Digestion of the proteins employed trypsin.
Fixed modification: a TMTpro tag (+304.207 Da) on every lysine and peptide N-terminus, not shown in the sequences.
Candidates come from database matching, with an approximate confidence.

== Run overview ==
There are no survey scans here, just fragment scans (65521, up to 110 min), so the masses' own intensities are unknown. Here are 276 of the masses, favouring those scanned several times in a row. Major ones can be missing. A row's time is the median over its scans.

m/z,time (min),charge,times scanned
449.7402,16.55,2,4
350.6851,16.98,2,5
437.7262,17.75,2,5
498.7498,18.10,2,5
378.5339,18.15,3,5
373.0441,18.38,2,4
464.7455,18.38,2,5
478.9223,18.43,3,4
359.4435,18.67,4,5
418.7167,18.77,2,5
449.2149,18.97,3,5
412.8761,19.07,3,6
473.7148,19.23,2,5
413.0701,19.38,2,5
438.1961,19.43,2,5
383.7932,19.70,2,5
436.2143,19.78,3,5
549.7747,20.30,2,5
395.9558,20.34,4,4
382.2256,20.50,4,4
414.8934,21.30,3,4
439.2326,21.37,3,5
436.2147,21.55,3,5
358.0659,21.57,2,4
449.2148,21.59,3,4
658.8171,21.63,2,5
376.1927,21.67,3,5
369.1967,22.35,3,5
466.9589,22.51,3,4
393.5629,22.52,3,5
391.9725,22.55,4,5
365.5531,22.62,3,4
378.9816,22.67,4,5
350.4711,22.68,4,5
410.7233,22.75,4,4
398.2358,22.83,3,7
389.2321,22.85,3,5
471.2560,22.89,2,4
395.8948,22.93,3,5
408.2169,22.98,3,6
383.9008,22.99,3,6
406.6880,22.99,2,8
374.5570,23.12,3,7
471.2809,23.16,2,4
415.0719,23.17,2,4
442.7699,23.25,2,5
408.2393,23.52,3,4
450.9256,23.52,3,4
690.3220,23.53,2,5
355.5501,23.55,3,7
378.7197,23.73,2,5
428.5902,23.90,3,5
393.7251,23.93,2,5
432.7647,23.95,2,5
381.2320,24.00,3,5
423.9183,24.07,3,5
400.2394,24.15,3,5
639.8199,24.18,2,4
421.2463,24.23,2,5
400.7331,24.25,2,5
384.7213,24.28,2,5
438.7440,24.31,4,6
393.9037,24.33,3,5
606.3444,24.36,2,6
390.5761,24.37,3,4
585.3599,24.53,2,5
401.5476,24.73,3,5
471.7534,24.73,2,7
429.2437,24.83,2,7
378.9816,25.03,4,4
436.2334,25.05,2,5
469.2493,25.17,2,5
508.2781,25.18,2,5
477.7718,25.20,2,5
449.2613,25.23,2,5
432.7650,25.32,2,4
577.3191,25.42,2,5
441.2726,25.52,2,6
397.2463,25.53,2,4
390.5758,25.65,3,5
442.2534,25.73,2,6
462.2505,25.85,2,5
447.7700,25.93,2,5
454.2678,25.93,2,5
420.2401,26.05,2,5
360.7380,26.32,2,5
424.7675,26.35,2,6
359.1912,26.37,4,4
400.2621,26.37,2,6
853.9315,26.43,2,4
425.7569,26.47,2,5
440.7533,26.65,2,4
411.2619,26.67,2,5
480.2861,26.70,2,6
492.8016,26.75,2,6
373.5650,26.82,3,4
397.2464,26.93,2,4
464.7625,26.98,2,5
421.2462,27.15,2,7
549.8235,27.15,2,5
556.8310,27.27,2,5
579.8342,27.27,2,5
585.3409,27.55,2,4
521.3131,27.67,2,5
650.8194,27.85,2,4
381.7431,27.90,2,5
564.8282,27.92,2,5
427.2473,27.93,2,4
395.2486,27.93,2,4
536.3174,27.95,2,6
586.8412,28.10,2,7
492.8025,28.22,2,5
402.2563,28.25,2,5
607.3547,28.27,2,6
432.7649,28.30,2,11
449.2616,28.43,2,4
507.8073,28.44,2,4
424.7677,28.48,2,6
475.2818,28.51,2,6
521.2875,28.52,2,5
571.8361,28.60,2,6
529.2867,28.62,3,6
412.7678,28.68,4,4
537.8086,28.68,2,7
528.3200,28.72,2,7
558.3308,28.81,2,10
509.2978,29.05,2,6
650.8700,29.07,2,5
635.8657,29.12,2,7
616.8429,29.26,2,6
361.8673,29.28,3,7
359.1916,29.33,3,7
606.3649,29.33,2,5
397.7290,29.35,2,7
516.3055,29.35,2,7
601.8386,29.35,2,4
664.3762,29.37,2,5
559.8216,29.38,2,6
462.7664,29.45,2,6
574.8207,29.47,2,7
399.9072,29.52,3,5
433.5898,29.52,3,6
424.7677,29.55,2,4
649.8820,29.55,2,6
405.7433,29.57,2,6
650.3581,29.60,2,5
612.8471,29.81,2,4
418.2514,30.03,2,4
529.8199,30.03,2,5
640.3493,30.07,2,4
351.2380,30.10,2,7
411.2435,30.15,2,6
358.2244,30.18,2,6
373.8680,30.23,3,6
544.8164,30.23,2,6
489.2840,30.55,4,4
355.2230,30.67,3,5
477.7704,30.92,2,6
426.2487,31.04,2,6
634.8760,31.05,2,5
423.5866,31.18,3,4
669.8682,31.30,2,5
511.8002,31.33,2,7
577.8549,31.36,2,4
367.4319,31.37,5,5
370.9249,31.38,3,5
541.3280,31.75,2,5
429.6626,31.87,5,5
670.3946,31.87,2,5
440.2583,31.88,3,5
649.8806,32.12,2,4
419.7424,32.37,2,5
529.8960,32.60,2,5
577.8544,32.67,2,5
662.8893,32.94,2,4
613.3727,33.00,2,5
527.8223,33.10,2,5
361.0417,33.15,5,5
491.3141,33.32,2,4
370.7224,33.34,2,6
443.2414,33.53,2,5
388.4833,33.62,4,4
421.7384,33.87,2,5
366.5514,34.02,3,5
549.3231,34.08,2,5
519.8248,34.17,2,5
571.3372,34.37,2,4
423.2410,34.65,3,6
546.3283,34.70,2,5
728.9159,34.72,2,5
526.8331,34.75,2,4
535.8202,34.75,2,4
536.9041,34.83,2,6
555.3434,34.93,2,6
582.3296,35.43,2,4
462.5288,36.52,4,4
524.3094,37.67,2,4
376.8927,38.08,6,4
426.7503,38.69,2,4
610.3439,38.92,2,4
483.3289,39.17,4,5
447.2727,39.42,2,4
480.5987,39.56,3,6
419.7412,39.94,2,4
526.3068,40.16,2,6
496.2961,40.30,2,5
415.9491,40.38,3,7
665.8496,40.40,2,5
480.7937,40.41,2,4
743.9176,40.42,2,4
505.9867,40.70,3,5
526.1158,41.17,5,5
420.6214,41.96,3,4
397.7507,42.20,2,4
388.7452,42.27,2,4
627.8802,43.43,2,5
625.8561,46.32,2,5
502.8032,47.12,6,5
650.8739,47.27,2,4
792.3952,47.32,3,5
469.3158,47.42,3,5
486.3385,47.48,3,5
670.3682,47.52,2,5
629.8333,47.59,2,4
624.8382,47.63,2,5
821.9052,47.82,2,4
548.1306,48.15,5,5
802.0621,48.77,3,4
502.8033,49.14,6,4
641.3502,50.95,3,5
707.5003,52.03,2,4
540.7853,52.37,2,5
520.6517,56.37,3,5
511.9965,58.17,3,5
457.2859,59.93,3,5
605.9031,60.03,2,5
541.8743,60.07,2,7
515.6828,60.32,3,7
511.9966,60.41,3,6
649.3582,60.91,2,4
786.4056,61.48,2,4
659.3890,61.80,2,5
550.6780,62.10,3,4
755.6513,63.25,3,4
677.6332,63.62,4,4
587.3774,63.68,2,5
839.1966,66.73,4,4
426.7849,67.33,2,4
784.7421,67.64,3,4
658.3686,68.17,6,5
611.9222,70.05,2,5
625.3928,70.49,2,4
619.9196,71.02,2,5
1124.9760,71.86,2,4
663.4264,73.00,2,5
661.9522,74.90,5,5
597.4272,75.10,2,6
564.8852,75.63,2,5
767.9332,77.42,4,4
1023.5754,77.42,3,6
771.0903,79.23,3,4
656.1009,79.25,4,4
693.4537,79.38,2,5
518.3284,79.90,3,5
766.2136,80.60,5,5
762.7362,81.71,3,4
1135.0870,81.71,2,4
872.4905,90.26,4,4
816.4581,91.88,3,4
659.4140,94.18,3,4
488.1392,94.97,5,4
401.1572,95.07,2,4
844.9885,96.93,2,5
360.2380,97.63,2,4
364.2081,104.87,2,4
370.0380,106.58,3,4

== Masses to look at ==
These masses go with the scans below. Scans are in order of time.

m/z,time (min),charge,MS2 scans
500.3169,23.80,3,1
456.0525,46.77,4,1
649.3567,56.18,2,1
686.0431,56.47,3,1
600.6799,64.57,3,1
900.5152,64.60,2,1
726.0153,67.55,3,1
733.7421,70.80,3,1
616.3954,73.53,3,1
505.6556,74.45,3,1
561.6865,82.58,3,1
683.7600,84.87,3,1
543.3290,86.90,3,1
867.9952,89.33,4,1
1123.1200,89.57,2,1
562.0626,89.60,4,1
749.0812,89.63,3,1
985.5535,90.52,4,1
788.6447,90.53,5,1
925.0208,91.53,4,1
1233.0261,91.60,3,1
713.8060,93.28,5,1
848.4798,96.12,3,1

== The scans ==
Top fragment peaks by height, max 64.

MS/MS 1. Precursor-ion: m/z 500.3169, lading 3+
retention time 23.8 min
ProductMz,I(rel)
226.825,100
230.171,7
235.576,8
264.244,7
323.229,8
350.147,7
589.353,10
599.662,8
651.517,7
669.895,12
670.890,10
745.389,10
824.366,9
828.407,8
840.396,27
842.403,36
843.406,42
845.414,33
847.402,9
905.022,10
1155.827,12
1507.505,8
Leading candidate: no peptide assigned

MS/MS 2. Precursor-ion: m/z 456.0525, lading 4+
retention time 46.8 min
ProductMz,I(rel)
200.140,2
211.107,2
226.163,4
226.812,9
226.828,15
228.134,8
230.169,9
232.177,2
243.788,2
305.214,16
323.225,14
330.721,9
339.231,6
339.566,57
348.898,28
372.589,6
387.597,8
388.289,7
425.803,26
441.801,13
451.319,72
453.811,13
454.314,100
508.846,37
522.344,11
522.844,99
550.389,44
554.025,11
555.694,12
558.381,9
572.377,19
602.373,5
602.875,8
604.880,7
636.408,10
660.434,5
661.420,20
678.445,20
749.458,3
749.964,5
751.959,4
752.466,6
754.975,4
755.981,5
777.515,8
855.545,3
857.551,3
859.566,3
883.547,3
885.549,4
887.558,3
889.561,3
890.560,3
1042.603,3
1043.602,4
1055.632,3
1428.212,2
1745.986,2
Leading candidate: LKGHVQVK [0.99]
Labelled peaks:
m/z 200.140: VQ-CO internal
m/z 226.163: y1++
m/z 228.134: VQ internal
m/z 305.214: cleaved tag
m/z 348.898: b4+++
m/z 425.803: b2++
m/z 451.319: y1
m/z 454.314: b3++
m/z 522.844: b4++
m/z 550.389: y2
m/z 572.377: b5++
m/z 636.408: b6++
m/z 660.434: y3-H2O
m/z 661.420: y3-NH3
m/z 678.445: y3
m/z 777.515: y4

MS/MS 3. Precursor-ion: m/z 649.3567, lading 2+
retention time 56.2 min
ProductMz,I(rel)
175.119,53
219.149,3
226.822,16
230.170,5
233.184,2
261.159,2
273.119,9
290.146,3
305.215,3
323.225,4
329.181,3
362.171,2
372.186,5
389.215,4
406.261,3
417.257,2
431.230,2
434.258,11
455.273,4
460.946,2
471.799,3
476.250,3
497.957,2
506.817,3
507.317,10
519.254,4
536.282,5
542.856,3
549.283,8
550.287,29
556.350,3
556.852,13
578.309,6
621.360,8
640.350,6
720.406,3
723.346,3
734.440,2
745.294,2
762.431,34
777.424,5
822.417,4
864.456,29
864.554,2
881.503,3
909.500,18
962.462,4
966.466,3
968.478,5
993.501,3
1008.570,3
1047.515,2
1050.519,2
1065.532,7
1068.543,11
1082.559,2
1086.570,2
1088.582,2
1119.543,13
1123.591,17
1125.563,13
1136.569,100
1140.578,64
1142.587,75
Leading candidate: ESGALFVDR [0.99]
Labelled peaks:
m/z 175.119: y1
m/z 273.119: y2-NH3
m/z 290.146: y2
m/z 305.215: cleaved tag
m/z 329.181: SGAL internal
m/z 362.171: FVD internal
m/z 372.186: y3-NH3
m/z 389.215: y3
m/z 406.261: a1
m/z 434.258: b1
m/z 519.254: y4-NH3
m/z 536.282: y4
m/z 578.309: b3
m/z 640.350: precursor-H2O++
m/z 720.406: y6
m/z 734.440: a5
m/z 762.431: b5
m/z 777.424: y7
m/z 864.456: y8
m/z 881.503: a6
m/z 909.500: b6
m/z 1008.570: b7
m/z 1123.591: b8

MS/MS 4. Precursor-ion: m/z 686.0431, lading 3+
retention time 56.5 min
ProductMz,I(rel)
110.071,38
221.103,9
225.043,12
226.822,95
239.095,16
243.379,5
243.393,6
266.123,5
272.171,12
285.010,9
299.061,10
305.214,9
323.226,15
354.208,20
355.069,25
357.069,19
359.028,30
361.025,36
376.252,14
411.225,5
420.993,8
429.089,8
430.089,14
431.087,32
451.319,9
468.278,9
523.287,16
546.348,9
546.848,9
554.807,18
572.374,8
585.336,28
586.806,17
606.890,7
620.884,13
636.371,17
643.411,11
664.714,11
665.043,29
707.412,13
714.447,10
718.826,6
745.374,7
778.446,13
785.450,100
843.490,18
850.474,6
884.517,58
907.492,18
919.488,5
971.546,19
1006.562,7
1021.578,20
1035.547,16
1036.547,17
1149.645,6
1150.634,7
Leading candidate: AM[Oxidation]LAAEQHVVTPALER [0.99]
Labelled peaks:
m/z 110.071: imm. H
m/z 305.214: cleaved tag
m/z 376.252: b1
m/z 411.225: PALE internal
m/z 523.287: b2
m/z 572.374: b3-CH4SO
m/z 585.336: y5
m/z 586.806: b8++
m/z 636.371: b3
m/z 643.411: b4-CH4SO
m/z 664.714: precursor-CH4SO+++
m/z 707.412: b4
m/z 714.447: b5-CH4SO
m/z 778.446: b5
m/z 785.450: y7
m/z 843.490: b6-CH4SO
m/z 884.517: y8
m/z 907.492: b6
m/z 971.546: b7-CH4SO
m/z 1021.578: y9
m/z 1035.547: b7
m/z 1036.547: b7 13C
m/z 1149.645: y10

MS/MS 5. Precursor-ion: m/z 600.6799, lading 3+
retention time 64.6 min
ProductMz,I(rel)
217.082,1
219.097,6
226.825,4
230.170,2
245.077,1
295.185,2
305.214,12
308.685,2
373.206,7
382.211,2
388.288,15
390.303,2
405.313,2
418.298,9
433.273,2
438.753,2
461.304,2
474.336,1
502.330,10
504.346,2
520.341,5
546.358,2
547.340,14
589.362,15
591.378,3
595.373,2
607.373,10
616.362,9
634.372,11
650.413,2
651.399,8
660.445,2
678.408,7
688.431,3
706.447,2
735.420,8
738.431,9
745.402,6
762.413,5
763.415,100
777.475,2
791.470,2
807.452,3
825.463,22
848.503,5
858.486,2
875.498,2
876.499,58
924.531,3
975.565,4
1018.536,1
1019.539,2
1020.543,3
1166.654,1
Leading candidate: IESELVSSKAE [0.99]
Labelled peaks:
m/z 217.082: ES internal
m/z 219.097: y2
m/z 305.214: cleaved tag
m/z 390.303: a1
m/z 418.298: b1
m/z 502.330: SK-H2O internal
m/z 504.346: KA internal
m/z 520.341: SK internal
m/z 547.340: b2
m/z 589.362: SSK-H2O internal
m/z 591.378: SKA internal
m/z 607.373: SSK internal
m/z 616.362: b3-H2O
m/z 634.372: b3
m/z 651.399: y3
m/z 678.408: SSKA internal
m/z 735.420: a4
m/z 738.431: y4
m/z 745.402: b4-H2O
m/z 763.415: b4
m/z 791.470: b9++
m/z 807.452: y5-H2O
m/z 825.463: y5
m/z 848.503: a5
m/z 858.486: b5-H2O
m/z 876.499: b5
m/z 924.531: y6
m/z 975.565: b6
m/z 1166.654: y8

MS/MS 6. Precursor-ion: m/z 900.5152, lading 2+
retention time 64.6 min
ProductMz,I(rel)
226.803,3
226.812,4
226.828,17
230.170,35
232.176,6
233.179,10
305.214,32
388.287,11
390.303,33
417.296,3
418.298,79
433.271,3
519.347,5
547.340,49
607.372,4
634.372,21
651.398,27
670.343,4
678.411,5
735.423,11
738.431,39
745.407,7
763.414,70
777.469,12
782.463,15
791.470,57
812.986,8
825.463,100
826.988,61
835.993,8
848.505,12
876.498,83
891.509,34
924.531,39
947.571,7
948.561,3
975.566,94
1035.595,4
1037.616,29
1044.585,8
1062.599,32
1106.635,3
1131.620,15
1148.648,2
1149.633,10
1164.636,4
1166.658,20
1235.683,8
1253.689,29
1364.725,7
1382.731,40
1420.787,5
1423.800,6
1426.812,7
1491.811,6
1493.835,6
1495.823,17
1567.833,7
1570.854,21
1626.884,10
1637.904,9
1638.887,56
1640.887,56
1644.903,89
The same neutral mass as scan 5, at another charge and at about the same time. Recurring here: that scan's b5, b6, b9++, y3, y4, y5, y6 and y8.
Leading candidate: IESELVSSKAE [0.99]
Labelled peaks:
m/z 305.214: cleaved tag
m/z 390.303: a1
m/z 418.298: b1
m/z 519.347: a2
m/z 547.340: b2
m/z 607.372: SSK internal
m/z 634.372: b3
m/z 651.398: y3
m/z 678.411: SSKA internal
m/z 735.423: a4
m/z 738.431: y4
m/z 745.407: b4-H2O
m/z 763.414: b4
m/z 782.463: b9-H2O++
m/z 791.470: b9++
m/z 825.463: y5
m/z 826.988: b10++
m/z 848.505: a5
m/z 876.498: b5
m/z 891.509: precursor-H2O++
m/z 924.531: y6
m/z 947.571: a6
m/z 975.566: b6
m/z 1037.616: y7
m/z 1044.585: b7-H2O
m/z 1062.599: b7
m/z 1131.620: b8-H2O
m/z 1148.648: y8-H2O
m/z 1149.633: b8
m/z 1166.658: y8
m/z 1235.683: y9-H2O
m/z 1253.689: y9
m/z 1364.725: y10-H2O
m/z 1382.731: y10

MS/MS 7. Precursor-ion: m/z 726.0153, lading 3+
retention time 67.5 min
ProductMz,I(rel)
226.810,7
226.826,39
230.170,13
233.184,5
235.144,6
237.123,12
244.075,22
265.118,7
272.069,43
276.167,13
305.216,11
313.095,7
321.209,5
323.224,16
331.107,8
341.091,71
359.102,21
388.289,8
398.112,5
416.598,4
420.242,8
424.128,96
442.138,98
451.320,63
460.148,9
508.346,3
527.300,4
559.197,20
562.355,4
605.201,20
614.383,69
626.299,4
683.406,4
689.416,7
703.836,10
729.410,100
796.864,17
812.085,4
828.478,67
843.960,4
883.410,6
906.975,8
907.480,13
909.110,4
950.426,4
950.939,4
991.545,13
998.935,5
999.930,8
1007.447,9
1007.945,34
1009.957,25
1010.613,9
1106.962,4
Leading candidate: unassigned

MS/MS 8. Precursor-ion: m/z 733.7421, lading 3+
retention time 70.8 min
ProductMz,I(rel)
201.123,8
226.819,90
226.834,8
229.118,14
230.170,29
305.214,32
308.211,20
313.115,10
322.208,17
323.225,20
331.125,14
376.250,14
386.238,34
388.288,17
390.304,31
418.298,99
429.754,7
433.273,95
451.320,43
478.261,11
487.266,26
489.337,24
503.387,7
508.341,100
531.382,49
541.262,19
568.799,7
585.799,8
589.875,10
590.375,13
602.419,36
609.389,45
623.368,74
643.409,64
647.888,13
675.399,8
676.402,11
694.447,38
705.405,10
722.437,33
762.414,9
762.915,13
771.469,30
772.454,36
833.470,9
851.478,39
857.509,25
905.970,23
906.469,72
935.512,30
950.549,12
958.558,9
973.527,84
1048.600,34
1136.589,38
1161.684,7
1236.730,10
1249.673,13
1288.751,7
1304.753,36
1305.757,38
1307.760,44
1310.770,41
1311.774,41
Leading candidate: QPIQSDYLVEVDGK [0.99]
Labelled peaks:
m/z 305.214: cleaved tag
m/z 313.115: QSD-H2O internal
m/z 331.125: QSD internal
m/z 433.273: b1
m/z 451.320: y1
m/z 508.341: y2
m/z 541.262: PIQSD internal
m/z 623.368: y3
m/z 643.409: b3
m/z 705.405: y4-NH3
m/z 722.437: y4
m/z 771.469: b4
m/z 833.470: y5-H2O
m/z 851.478: y5
m/z 950.549: y6
m/z 973.527: b6
m/z 1136.589: b7
m/z 1249.673: b8
Probable second peptide in the scan: ILYYTGK, 2+, precursor 733.45. Ions: b2 531.382, y3 609.389, b3 694.447, y4 772.454, b4 857.509, y5 935.512, b5 958.558, y6 1048.600

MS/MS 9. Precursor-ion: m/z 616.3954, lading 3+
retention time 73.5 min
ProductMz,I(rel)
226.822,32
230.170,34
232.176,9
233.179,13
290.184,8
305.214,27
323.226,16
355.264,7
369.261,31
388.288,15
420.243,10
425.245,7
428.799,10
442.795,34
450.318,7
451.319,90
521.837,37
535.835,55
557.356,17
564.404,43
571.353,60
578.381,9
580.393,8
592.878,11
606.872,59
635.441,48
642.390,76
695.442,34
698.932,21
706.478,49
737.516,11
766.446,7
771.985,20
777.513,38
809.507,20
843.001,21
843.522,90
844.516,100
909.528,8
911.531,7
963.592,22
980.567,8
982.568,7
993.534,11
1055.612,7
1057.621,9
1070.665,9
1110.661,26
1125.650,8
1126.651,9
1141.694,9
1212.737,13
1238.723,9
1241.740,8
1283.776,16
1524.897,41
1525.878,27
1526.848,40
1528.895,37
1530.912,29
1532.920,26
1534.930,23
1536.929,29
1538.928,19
Leading candidate: KFWAAAIK [0.99]
Labelled peaks:
m/z 305.214: cleaved tag
m/z 369.261: b1++
m/z 442.795: b2++
m/z 451.319: y1
m/z 535.835: b3++
m/z 564.404: y2
m/z 571.353: b4++
m/z 606.872: b5++
m/z 635.441: y3
m/z 642.390: b6++
m/z 698.932: b7++
m/z 706.478: y4
m/z 737.516: b1
m/z 777.513: y5
m/z 963.592: y6
m/z 1070.665: b3
m/z 1110.661: y7
m/z 1141.694: b4
m/z 1212.737: b5
m/z 1283.776: b6

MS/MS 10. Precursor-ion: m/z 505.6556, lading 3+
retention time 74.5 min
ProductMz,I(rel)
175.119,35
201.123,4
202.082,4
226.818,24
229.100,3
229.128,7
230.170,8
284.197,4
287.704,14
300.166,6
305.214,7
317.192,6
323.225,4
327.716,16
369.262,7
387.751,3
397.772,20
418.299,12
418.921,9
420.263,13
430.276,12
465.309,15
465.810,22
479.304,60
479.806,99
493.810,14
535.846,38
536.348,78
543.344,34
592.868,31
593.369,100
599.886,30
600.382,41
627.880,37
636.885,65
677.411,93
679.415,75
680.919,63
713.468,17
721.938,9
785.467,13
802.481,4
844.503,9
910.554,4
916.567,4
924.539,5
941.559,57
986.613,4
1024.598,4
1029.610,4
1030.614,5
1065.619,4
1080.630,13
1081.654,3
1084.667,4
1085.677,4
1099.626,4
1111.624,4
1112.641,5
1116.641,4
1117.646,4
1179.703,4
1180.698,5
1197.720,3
Leading candidate: IRPMIAVLAAR [0.99]
Labelled peaks:
m/z 175.119: y1
m/z 229.128: y2-NH3
m/z 284.197: IAV internal
m/z 287.704: b2++
m/z 300.166: y3-NH3
m/z 305.214: cleaved tag
m/z 317.192: y3
m/z 327.716: b3-NH3++
m/z 418.299: b1
m/z 430.276: y4
m/z 493.810: b6++
m/z 543.344: b7++
m/z 599.886: b8++
m/z 600.382: y6
m/z 713.468: y7
m/z 785.467: b4-NH3
m/z 844.503: y8
m/z 924.539: y9-NH3
m/z 941.559: y9
m/z 986.613: b6
m/z 1080.630: y10-NH3
m/z 1085.677: b7

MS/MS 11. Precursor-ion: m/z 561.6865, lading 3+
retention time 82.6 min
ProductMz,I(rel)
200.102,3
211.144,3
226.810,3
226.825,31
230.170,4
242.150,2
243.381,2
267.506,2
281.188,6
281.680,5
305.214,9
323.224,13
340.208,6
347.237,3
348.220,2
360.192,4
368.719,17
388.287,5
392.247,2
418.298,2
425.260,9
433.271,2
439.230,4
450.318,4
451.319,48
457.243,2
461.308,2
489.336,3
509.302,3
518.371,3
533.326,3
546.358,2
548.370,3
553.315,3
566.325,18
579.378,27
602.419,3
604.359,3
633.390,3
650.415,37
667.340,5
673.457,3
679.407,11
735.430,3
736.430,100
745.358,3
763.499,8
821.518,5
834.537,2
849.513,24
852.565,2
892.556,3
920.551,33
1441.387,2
Leading candidate: GFGLGLAIAQK [0.99]
Labelled peaks:
m/z 200.102: AQ internal
m/z 242.150: GLA internal
m/z 281.680: y2-NH3++
m/z 305.214: cleaved tag
m/z 451.319: y1
m/z 509.302: b2
m/z 566.325: b3
m/z 579.378: y2
m/z 633.390: y3-NH3
m/z 650.415: y3
m/z 679.407: b4
m/z 736.430: b5
m/z 763.499: y4
m/z 821.518: a6
m/z 834.537: y5
m/z 849.513: b6
m/z 892.556: a7
m/z 920.551: b7

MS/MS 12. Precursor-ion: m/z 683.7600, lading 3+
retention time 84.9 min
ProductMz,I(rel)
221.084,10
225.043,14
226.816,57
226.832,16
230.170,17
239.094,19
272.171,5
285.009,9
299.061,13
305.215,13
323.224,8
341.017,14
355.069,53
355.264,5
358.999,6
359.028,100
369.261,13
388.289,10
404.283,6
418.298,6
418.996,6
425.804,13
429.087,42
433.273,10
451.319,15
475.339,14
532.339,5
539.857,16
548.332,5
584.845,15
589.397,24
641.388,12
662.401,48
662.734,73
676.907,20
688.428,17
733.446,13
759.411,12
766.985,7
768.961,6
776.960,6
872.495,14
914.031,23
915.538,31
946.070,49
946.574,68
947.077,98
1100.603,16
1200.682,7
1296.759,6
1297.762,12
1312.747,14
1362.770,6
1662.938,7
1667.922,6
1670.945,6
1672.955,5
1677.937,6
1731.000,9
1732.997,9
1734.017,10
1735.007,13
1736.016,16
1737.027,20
Leading candidate: KLVEVIQNLSAAR [0.90]
Labelled peaks:
m/z 305.215: cleaved tag
m/z 369.261: b1++
m/z 425.804: b2++
m/z 475.339: b3++
m/z 539.857: b4++
m/z 589.397: b5++
m/z 759.411: y7
m/z 766.985: b8++
m/z 872.495: y8
m/z 1100.603: y10
m/z 1312.747: y12

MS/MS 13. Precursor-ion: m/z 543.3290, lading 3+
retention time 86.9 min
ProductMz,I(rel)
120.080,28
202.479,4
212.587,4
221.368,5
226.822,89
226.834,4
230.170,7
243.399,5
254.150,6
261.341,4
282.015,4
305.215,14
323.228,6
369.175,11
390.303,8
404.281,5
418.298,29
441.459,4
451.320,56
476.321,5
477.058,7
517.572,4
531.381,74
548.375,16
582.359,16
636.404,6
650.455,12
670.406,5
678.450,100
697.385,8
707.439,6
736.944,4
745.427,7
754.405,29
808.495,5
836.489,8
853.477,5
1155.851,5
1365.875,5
Leading candidate: LLFPVGDMK [0.99]
Labelled peaks:
m/z 120.080: imm. F
m/z 254.150: PVG internal
m/z 305.215: cleaved tag
m/z 369.175: PVGD internal
m/z 390.303: a1
m/z 418.298: b1
m/z 451.320: y1
m/z 531.381: b2
m/z 582.359: y2
m/z 650.455: a3
m/z 678.450: b3
m/z 697.385: y3
m/z 754.405: y4
m/z 853.477: y5

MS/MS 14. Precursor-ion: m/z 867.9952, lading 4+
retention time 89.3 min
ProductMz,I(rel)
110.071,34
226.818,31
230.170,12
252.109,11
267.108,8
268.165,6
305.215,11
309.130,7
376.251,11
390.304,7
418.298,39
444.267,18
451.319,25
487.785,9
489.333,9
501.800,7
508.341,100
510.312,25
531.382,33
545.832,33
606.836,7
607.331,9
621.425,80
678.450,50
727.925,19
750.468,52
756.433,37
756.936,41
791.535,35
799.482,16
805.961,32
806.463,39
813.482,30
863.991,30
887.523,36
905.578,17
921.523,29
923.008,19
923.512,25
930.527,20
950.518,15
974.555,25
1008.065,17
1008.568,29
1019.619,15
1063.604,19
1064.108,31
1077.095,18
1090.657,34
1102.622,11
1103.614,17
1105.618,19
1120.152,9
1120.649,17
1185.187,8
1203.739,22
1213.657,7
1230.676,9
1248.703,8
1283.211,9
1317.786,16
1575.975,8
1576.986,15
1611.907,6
Leading candidate: ILFLNNAINHGIFSPLGIQQSHELGK [0.99]
Labelled peaks:
m/z 110.071: imm. H
m/z 252.109: NH internal
m/z 267.108: HE internal
m/z 268.165: PLG internal
m/z 305.215: cleaved tag
m/z 309.130: NHG internal
m/z 390.304: a1
m/z 418.298: b1
m/z 444.267: y5++
m/z 451.319: y1
m/z 487.785: y6++
m/z 508.341: y2
m/z 531.382: b2
m/z 606.836: y8-H2O++
m/z 607.331: y8-NH3++
m/z 621.425: y3
m/z 678.450: b3
m/z 727.925: b10++
m/z 750.468: y4
m/z 756.433: b11++
m/z 756.936: b11++ 13C
m/z 791.535: b4
m/z 805.961: y12++
m/z 806.463: y12++ 13C
m/z 887.523: y5
m/z 905.578: b5
m/z 921.523: b14-NH3++
m/z 923.008: y14++
m/z 923.512: y14++ 13C
m/z 974.555: y6
m/z 1008.065: y16++
m/z 1008.568: y16++ 13C
m/z 1019.619: b6
m/z 1063.604: b17++
m/z 1064.108: b17++ 13C
m/z 1090.657: b7
m/z 1102.622: y7
m/z 1120.152: b18++
m/z 1120.649: b18++ 13C
m/z 1203.739: b8
m/z 1213.657: y8-NH3
m/z 1230.676: y8
m/z 1283.211: b21-NH3++
m/z 1317.786: b9

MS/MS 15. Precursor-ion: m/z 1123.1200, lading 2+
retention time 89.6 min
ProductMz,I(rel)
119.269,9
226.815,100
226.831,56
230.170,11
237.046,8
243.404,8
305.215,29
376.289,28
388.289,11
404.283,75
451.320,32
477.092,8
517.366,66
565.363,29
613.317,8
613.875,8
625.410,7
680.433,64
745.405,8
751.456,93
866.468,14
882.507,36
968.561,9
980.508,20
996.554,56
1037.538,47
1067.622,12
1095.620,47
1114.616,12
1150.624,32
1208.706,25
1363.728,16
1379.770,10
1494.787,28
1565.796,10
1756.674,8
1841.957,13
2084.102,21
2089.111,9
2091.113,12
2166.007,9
Leading candidate: VLYAMNVLGNDWNK [0.99]
Labelled peaks:
m/z 305.215: cleaved tag
m/z 376.289: a1
m/z 404.283: b1
m/z 451.320: y1
m/z 517.366: b2
m/z 565.363: y2
m/z 680.433: b3
m/z 866.468: y4
m/z 882.507: b5
m/z 968.561: a6
m/z 980.508: y5
m/z 996.554: b6
m/z 1037.538: y6
m/z 1067.622: a7
m/z 1095.620: b7
m/z 1114.616: precursor-NH3++
m/z 1150.624: y7
m/z 1208.706: b8
m/z 1363.728: y9
m/z 1379.770: b10
m/z 1494.787: b11
m/z 1565.796: y11
m/z 1841.957: y13

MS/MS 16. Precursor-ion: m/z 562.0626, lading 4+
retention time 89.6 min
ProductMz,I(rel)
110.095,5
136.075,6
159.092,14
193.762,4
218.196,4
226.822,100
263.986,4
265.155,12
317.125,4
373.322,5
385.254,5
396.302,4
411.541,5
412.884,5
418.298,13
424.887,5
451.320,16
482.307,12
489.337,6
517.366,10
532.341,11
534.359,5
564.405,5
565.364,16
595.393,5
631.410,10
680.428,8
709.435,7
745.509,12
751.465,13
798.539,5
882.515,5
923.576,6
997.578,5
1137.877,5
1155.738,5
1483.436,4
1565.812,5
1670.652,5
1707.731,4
Same neutral mass as scan 15, at another charge and at about the same time. Shared peaks include scan 15's b2, b3, b5, y1, y2 and y11.
Leading candidate: VLYAMNVLGNDWNK [0.90]
Labelled peaks:
m/z 136.075: imm. Y
m/z 159.092: imm. W
m/z 451.320: y1
m/z 517.366: b2
m/z 565.364: y2
m/z 680.428: b3
m/z 751.465: b4
m/z 882.515: b5
m/z 1565.812: y11

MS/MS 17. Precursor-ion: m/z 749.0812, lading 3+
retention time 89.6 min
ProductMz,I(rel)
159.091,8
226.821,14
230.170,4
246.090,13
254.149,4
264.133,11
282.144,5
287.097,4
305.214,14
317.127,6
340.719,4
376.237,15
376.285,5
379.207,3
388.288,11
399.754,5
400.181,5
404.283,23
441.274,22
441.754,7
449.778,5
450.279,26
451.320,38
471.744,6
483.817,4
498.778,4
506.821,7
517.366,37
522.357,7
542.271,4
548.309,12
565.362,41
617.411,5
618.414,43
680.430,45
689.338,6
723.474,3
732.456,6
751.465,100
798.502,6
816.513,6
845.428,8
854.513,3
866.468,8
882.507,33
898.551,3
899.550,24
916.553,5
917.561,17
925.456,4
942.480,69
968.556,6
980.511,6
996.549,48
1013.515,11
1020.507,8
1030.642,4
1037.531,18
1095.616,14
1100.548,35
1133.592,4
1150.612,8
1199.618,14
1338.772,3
Same neutral mass as scan 16, at another charge and at about the same time. Recurring here: scan 16's b2, b3, b4, b5, y1 and y2.
Leading candidate: VLYAMNVLGNDWNK [0.99]
Labelled peaks:
m/z 159.091: imm. W
m/z 246.090: MN internal
m/z 287.097: GND internal
m/z 305.214: cleaved tag
m/z 317.127: AMN internal
m/z 376.285: a1
m/z 400.181: LGND internal
m/z 404.283: b1
m/z 451.320: y1
m/z 517.366: b2
m/z 565.362: y2
m/z 680.430: b3
m/z 723.474: a4
m/z 751.465: b4
m/z 854.513: a5
m/z 866.468: y4
m/z 882.507: b5
m/z 968.556: a6
m/z 980.511: y5
m/z 996.549: b6
m/z 1020.507: y6-NH3
m/z 1037.531: y6
m/z 1095.616: b7
m/z 1133.592: y7-NH3
m/z 1150.612: y7

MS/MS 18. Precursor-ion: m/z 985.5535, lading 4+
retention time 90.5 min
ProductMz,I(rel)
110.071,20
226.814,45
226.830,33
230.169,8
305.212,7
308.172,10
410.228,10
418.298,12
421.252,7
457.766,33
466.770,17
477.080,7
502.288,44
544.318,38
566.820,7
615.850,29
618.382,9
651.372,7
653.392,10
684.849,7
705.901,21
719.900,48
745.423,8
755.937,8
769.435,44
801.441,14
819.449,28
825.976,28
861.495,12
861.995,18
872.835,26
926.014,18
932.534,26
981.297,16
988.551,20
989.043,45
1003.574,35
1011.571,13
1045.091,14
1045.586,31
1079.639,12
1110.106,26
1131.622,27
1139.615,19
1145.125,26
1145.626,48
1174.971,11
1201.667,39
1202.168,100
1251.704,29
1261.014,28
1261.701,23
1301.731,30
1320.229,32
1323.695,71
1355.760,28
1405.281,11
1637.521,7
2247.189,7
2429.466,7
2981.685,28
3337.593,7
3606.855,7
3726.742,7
Leading candidate: LAEGGSLAQVAHVIAELGYKPSPLAAQDNLAAR [0.99]
Labelled peaks:
m/z 110.071: imm. H
m/z 305.212: cleaved tag
m/z 308.172: VAH internal
m/z 418.298: b1
m/z 421.252: AHVI internal
m/z 544.318: y5
m/z 618.382: b3
m/z 653.392: GYK internal
m/z 719.900: b12++
m/z 769.435: b13++
m/z 801.441: y20+++
m/z 819.449: b6
m/z 825.976: b14++
m/z 861.495: b15++
m/z 861.995: b15++ 13C
m/z 872.835: b20+++
m/z 926.014: b16++
m/z 932.534: b7
m/z 981.297: precursor-NH3++++
m/z 988.551: y16++
m/z 1003.574: b8
m/z 1045.091: y17++
m/z 1045.586: y17++ 13C
m/z 1131.622: b9
m/z 1139.615: y11
m/z 1145.125: y19++
m/z 1145.626: y19++ 13C
m/z 1201.667: y20++
m/z 1202.168: y20++ 13C
m/z 1301.731: b11
m/z 1323.695: y13

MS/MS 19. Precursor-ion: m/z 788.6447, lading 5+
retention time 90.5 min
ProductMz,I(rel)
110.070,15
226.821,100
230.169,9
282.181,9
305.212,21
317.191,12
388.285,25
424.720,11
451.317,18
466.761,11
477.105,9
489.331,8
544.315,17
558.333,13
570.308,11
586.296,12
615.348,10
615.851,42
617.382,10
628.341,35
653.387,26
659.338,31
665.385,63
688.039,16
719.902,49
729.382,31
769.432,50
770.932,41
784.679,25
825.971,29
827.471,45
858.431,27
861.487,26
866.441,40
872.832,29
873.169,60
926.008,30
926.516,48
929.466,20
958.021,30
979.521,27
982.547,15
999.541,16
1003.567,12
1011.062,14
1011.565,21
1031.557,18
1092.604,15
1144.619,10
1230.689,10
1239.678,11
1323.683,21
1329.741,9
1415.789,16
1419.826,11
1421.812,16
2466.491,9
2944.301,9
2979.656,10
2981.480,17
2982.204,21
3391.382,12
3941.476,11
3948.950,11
The same neutral mass as scan 18, in a different charge state and at about the same time. Shared peaks include scan 18's b12++, b13++, b14++, b15++, b16++, b20+++, y5 and y13.
Leading candidate: LAEGGSLAQVAHVIAELGYKPSPLAAQDNLAAR [0.99]
Labelled peaks:
m/z 110.070: imm. H
m/z 282.181: PLA internal
m/z 305.212: cleaved tag
m/z 317.191: y3
m/z 489.331: b2
m/z 544.315: y5
m/z 570.308: y11++
m/z 653.387: GYK internal
m/z 659.338: y6
m/z 719.902: b12++
m/z 769.432: b13++
m/z 825.971: b14++
m/z 858.431: y8
m/z 861.487: b15++
m/z 872.832: b20+++
m/z 873.169: b20+++ 13C
m/z 926.008: b16++
m/z 926.516: b16++ 13C
m/z 929.466: y9
m/z 982.547: b17++
m/z 1003.567: b8
m/z 1011.062: b18++
m/z 1011.565: b18++ 13C
m/z 1092.604: b19++
m/z 1230.689: b10
m/z 1323.683: y13

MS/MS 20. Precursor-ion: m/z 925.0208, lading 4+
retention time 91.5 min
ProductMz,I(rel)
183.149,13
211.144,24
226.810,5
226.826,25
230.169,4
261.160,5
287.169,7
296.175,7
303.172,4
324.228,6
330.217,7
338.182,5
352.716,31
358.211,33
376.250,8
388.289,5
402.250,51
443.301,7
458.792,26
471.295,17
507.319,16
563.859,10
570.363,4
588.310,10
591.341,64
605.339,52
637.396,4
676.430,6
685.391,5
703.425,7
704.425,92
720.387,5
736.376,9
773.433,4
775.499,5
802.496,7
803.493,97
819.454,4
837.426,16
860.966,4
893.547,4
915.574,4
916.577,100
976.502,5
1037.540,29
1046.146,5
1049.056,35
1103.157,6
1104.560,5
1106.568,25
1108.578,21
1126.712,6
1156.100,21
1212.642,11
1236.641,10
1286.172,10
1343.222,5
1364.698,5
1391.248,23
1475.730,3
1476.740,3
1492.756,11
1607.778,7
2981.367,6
Leading candidate: ASQLVLPLFLVDGKDQQQAISTMPGIYR [0.99]
Labelled peaks:
m/z 183.149: LP-CO internal
m/z 211.144: LP internal
m/z 261.160: LF internal
m/z 303.172: y5++
m/z 324.228: LPL internal
m/z 338.182: y2
m/z 358.211: PLF internal
m/z 376.250: b1
m/z 471.295: LPLF internal
m/z 570.363: PLFLV internal
m/z 588.310: y5-NH3
m/z 591.341: b3
m/z 605.339: y5
m/z 676.430: a4
m/z 685.391: PLFLVD internal
m/z 704.425: b4
m/z 720.387: DGKD internal
m/z 736.376: y6
m/z 775.499: a5
m/z 803.493: b5
m/z 837.426: y7
m/z 916.577: b6
m/z 1037.540: y9
m/z 1049.056: y16++
m/z 1103.157: b15++
m/z 1106.568: y17++
m/z 1108.578: y10
m/z 1126.712: b8
m/z 1156.100: y18++
m/z 1212.642: y19++
m/z 1236.641: y11
m/z 1286.172: y20++
m/z 1364.698: y12
m/z 1391.248: y22++
m/z 1475.730: y13-NH3
m/z 1476.740: y13-NH3 13C
m/z 1492.756: y13
m/z 1607.778: y14

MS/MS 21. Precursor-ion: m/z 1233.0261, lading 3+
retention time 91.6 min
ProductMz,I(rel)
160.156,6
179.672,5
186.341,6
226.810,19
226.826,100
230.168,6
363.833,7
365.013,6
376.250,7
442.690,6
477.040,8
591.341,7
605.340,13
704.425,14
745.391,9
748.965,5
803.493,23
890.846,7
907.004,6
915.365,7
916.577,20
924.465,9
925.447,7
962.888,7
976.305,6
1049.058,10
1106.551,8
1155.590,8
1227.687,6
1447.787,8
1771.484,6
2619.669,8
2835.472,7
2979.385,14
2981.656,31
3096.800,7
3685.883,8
The same neutral mass as scan 20, in a different charge state and at about the same time. Recurring here: that scan's b1, b3, b4, b5, b6, y5 and y16++.
Leading candidate: ASQLVLPLFLVDGKDQQQAISTMPGIYR [0.90]
Labelled peaks:
m/z 376.250: b1
m/z 591.341: b3
m/z 605.340: y5
m/z 704.425: b4
m/z 803.493: b5
m/z 916.577: b6
m/z 924.465: y8
m/z 1049.058: y16++
m/z 1447.787: y23++

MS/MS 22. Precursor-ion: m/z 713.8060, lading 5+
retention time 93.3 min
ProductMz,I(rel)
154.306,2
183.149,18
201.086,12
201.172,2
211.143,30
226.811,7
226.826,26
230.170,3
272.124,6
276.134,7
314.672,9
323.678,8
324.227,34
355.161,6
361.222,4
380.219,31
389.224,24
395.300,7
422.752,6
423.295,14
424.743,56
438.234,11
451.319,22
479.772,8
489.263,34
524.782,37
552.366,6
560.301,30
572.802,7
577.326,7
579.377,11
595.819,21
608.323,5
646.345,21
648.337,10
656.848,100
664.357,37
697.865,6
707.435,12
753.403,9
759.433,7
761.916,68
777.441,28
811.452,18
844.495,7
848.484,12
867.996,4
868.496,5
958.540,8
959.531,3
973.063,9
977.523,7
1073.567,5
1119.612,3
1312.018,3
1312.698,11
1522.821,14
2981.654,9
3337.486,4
Leading candidate: GGASSIAEAAAFGIIPIIVPLPAADNHQQK [0.99]
Labelled peaks:
m/z 183.149: IP-CO internal
m/z 201.086: AE internal
m/z 211.143: IP internal
m/z 272.124: AEA internal
m/z 276.134: AFG internal
m/z 324.227: IIP internal
m/z 355.161: PAAD internal
m/z 422.752: y4++
m/z 423.295: PIIV internal
m/z 438.234: y9+++
m/z 451.319: y1
m/z 479.772: y5++
m/z 572.802: y7++
m/z 577.326: b4
m/z 579.377: y2
m/z 608.323: y8++
m/z 646.345: b5-H2O
m/z 648.337: y9-NH3++
m/z 656.848: y9++
m/z 664.357: b5
m/z 707.435: y3
m/z 753.403: y11-NH3++
m/z 759.433: b6-H2O
m/z 761.916: y11++
m/z 777.441: b6
m/z 811.452: y12++
m/z 844.495: y4
m/z 848.484: b7
m/z 867.996: y13++
m/z 868.496: y13++ 13C
m/z 958.540: y5
m/z 973.063: y15++
m/z 977.523: b8
m/z 1073.567: y6
m/z 1312.698: y9
m/z 1522.821: y11

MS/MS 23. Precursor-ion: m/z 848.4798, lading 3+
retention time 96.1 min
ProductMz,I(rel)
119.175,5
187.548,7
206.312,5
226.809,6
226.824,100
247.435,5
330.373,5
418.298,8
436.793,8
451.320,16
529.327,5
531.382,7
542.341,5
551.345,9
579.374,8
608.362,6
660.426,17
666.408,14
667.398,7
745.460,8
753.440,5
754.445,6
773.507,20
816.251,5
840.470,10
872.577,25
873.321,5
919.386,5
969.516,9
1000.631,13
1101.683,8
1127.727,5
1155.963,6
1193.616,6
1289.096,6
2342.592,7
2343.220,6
Leading candidate: ILELVQTMTQIESSSQK [0.99]
Labelled peaks:
m/z 418.298: b1
m/z 451.320: y1
m/z 531.382: b2
m/z 579.374: y2
m/z 660.426: b3
m/z 666.408: y3
m/z 753.440: y4
m/z 773.507: b4
m/z 840.470: y5
m/z 872.577: b5
m/z 969.516: y6
m/z 1000.631: b6
m/z 1101.683: b7

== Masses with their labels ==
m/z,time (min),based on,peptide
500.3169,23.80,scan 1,unassigned
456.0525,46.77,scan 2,LKGHVQVK
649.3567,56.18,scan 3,ESGALFVDR
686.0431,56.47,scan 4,AM[Oxidation]LAAEQHVVTPALER
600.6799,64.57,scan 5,IESELVSSKAE
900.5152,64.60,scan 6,IESELVSSKAE
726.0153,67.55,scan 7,unassigned
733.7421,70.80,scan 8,QPIQSDYLVEVDGK
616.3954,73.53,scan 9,KFWAAAIK
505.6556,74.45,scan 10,IRPMIAVLAAR
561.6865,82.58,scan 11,GFGLGLAIAQK
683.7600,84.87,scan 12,KLVEVIQNLSAAR
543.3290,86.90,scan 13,LLFPVGDMK
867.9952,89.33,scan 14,ILFLNNAINHGIFSPLGIQQSHELGK
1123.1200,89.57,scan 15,VLYAMNVLGNDWNK
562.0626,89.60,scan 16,VLYAMNVLGNDWNK
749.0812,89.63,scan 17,VLYAMNVLGNDWNK
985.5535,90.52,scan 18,LAEGGSLAQVAHVIAELGYKPSPLAAQDNLAAR
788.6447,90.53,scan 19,LAEGGSLAQVAHVIAELGYKPSPLAAQDNLAAR
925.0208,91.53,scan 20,ASQLVLPLFLVDGKDQQQAISTMPGIYR
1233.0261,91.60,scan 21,ASQLVLPLFLVDGKDQQQAISTMPGIYR
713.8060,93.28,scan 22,GGASSIAEAAAFGIIPIIVPLPAADNHQQK
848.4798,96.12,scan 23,ILELVQTMTQIESSSQK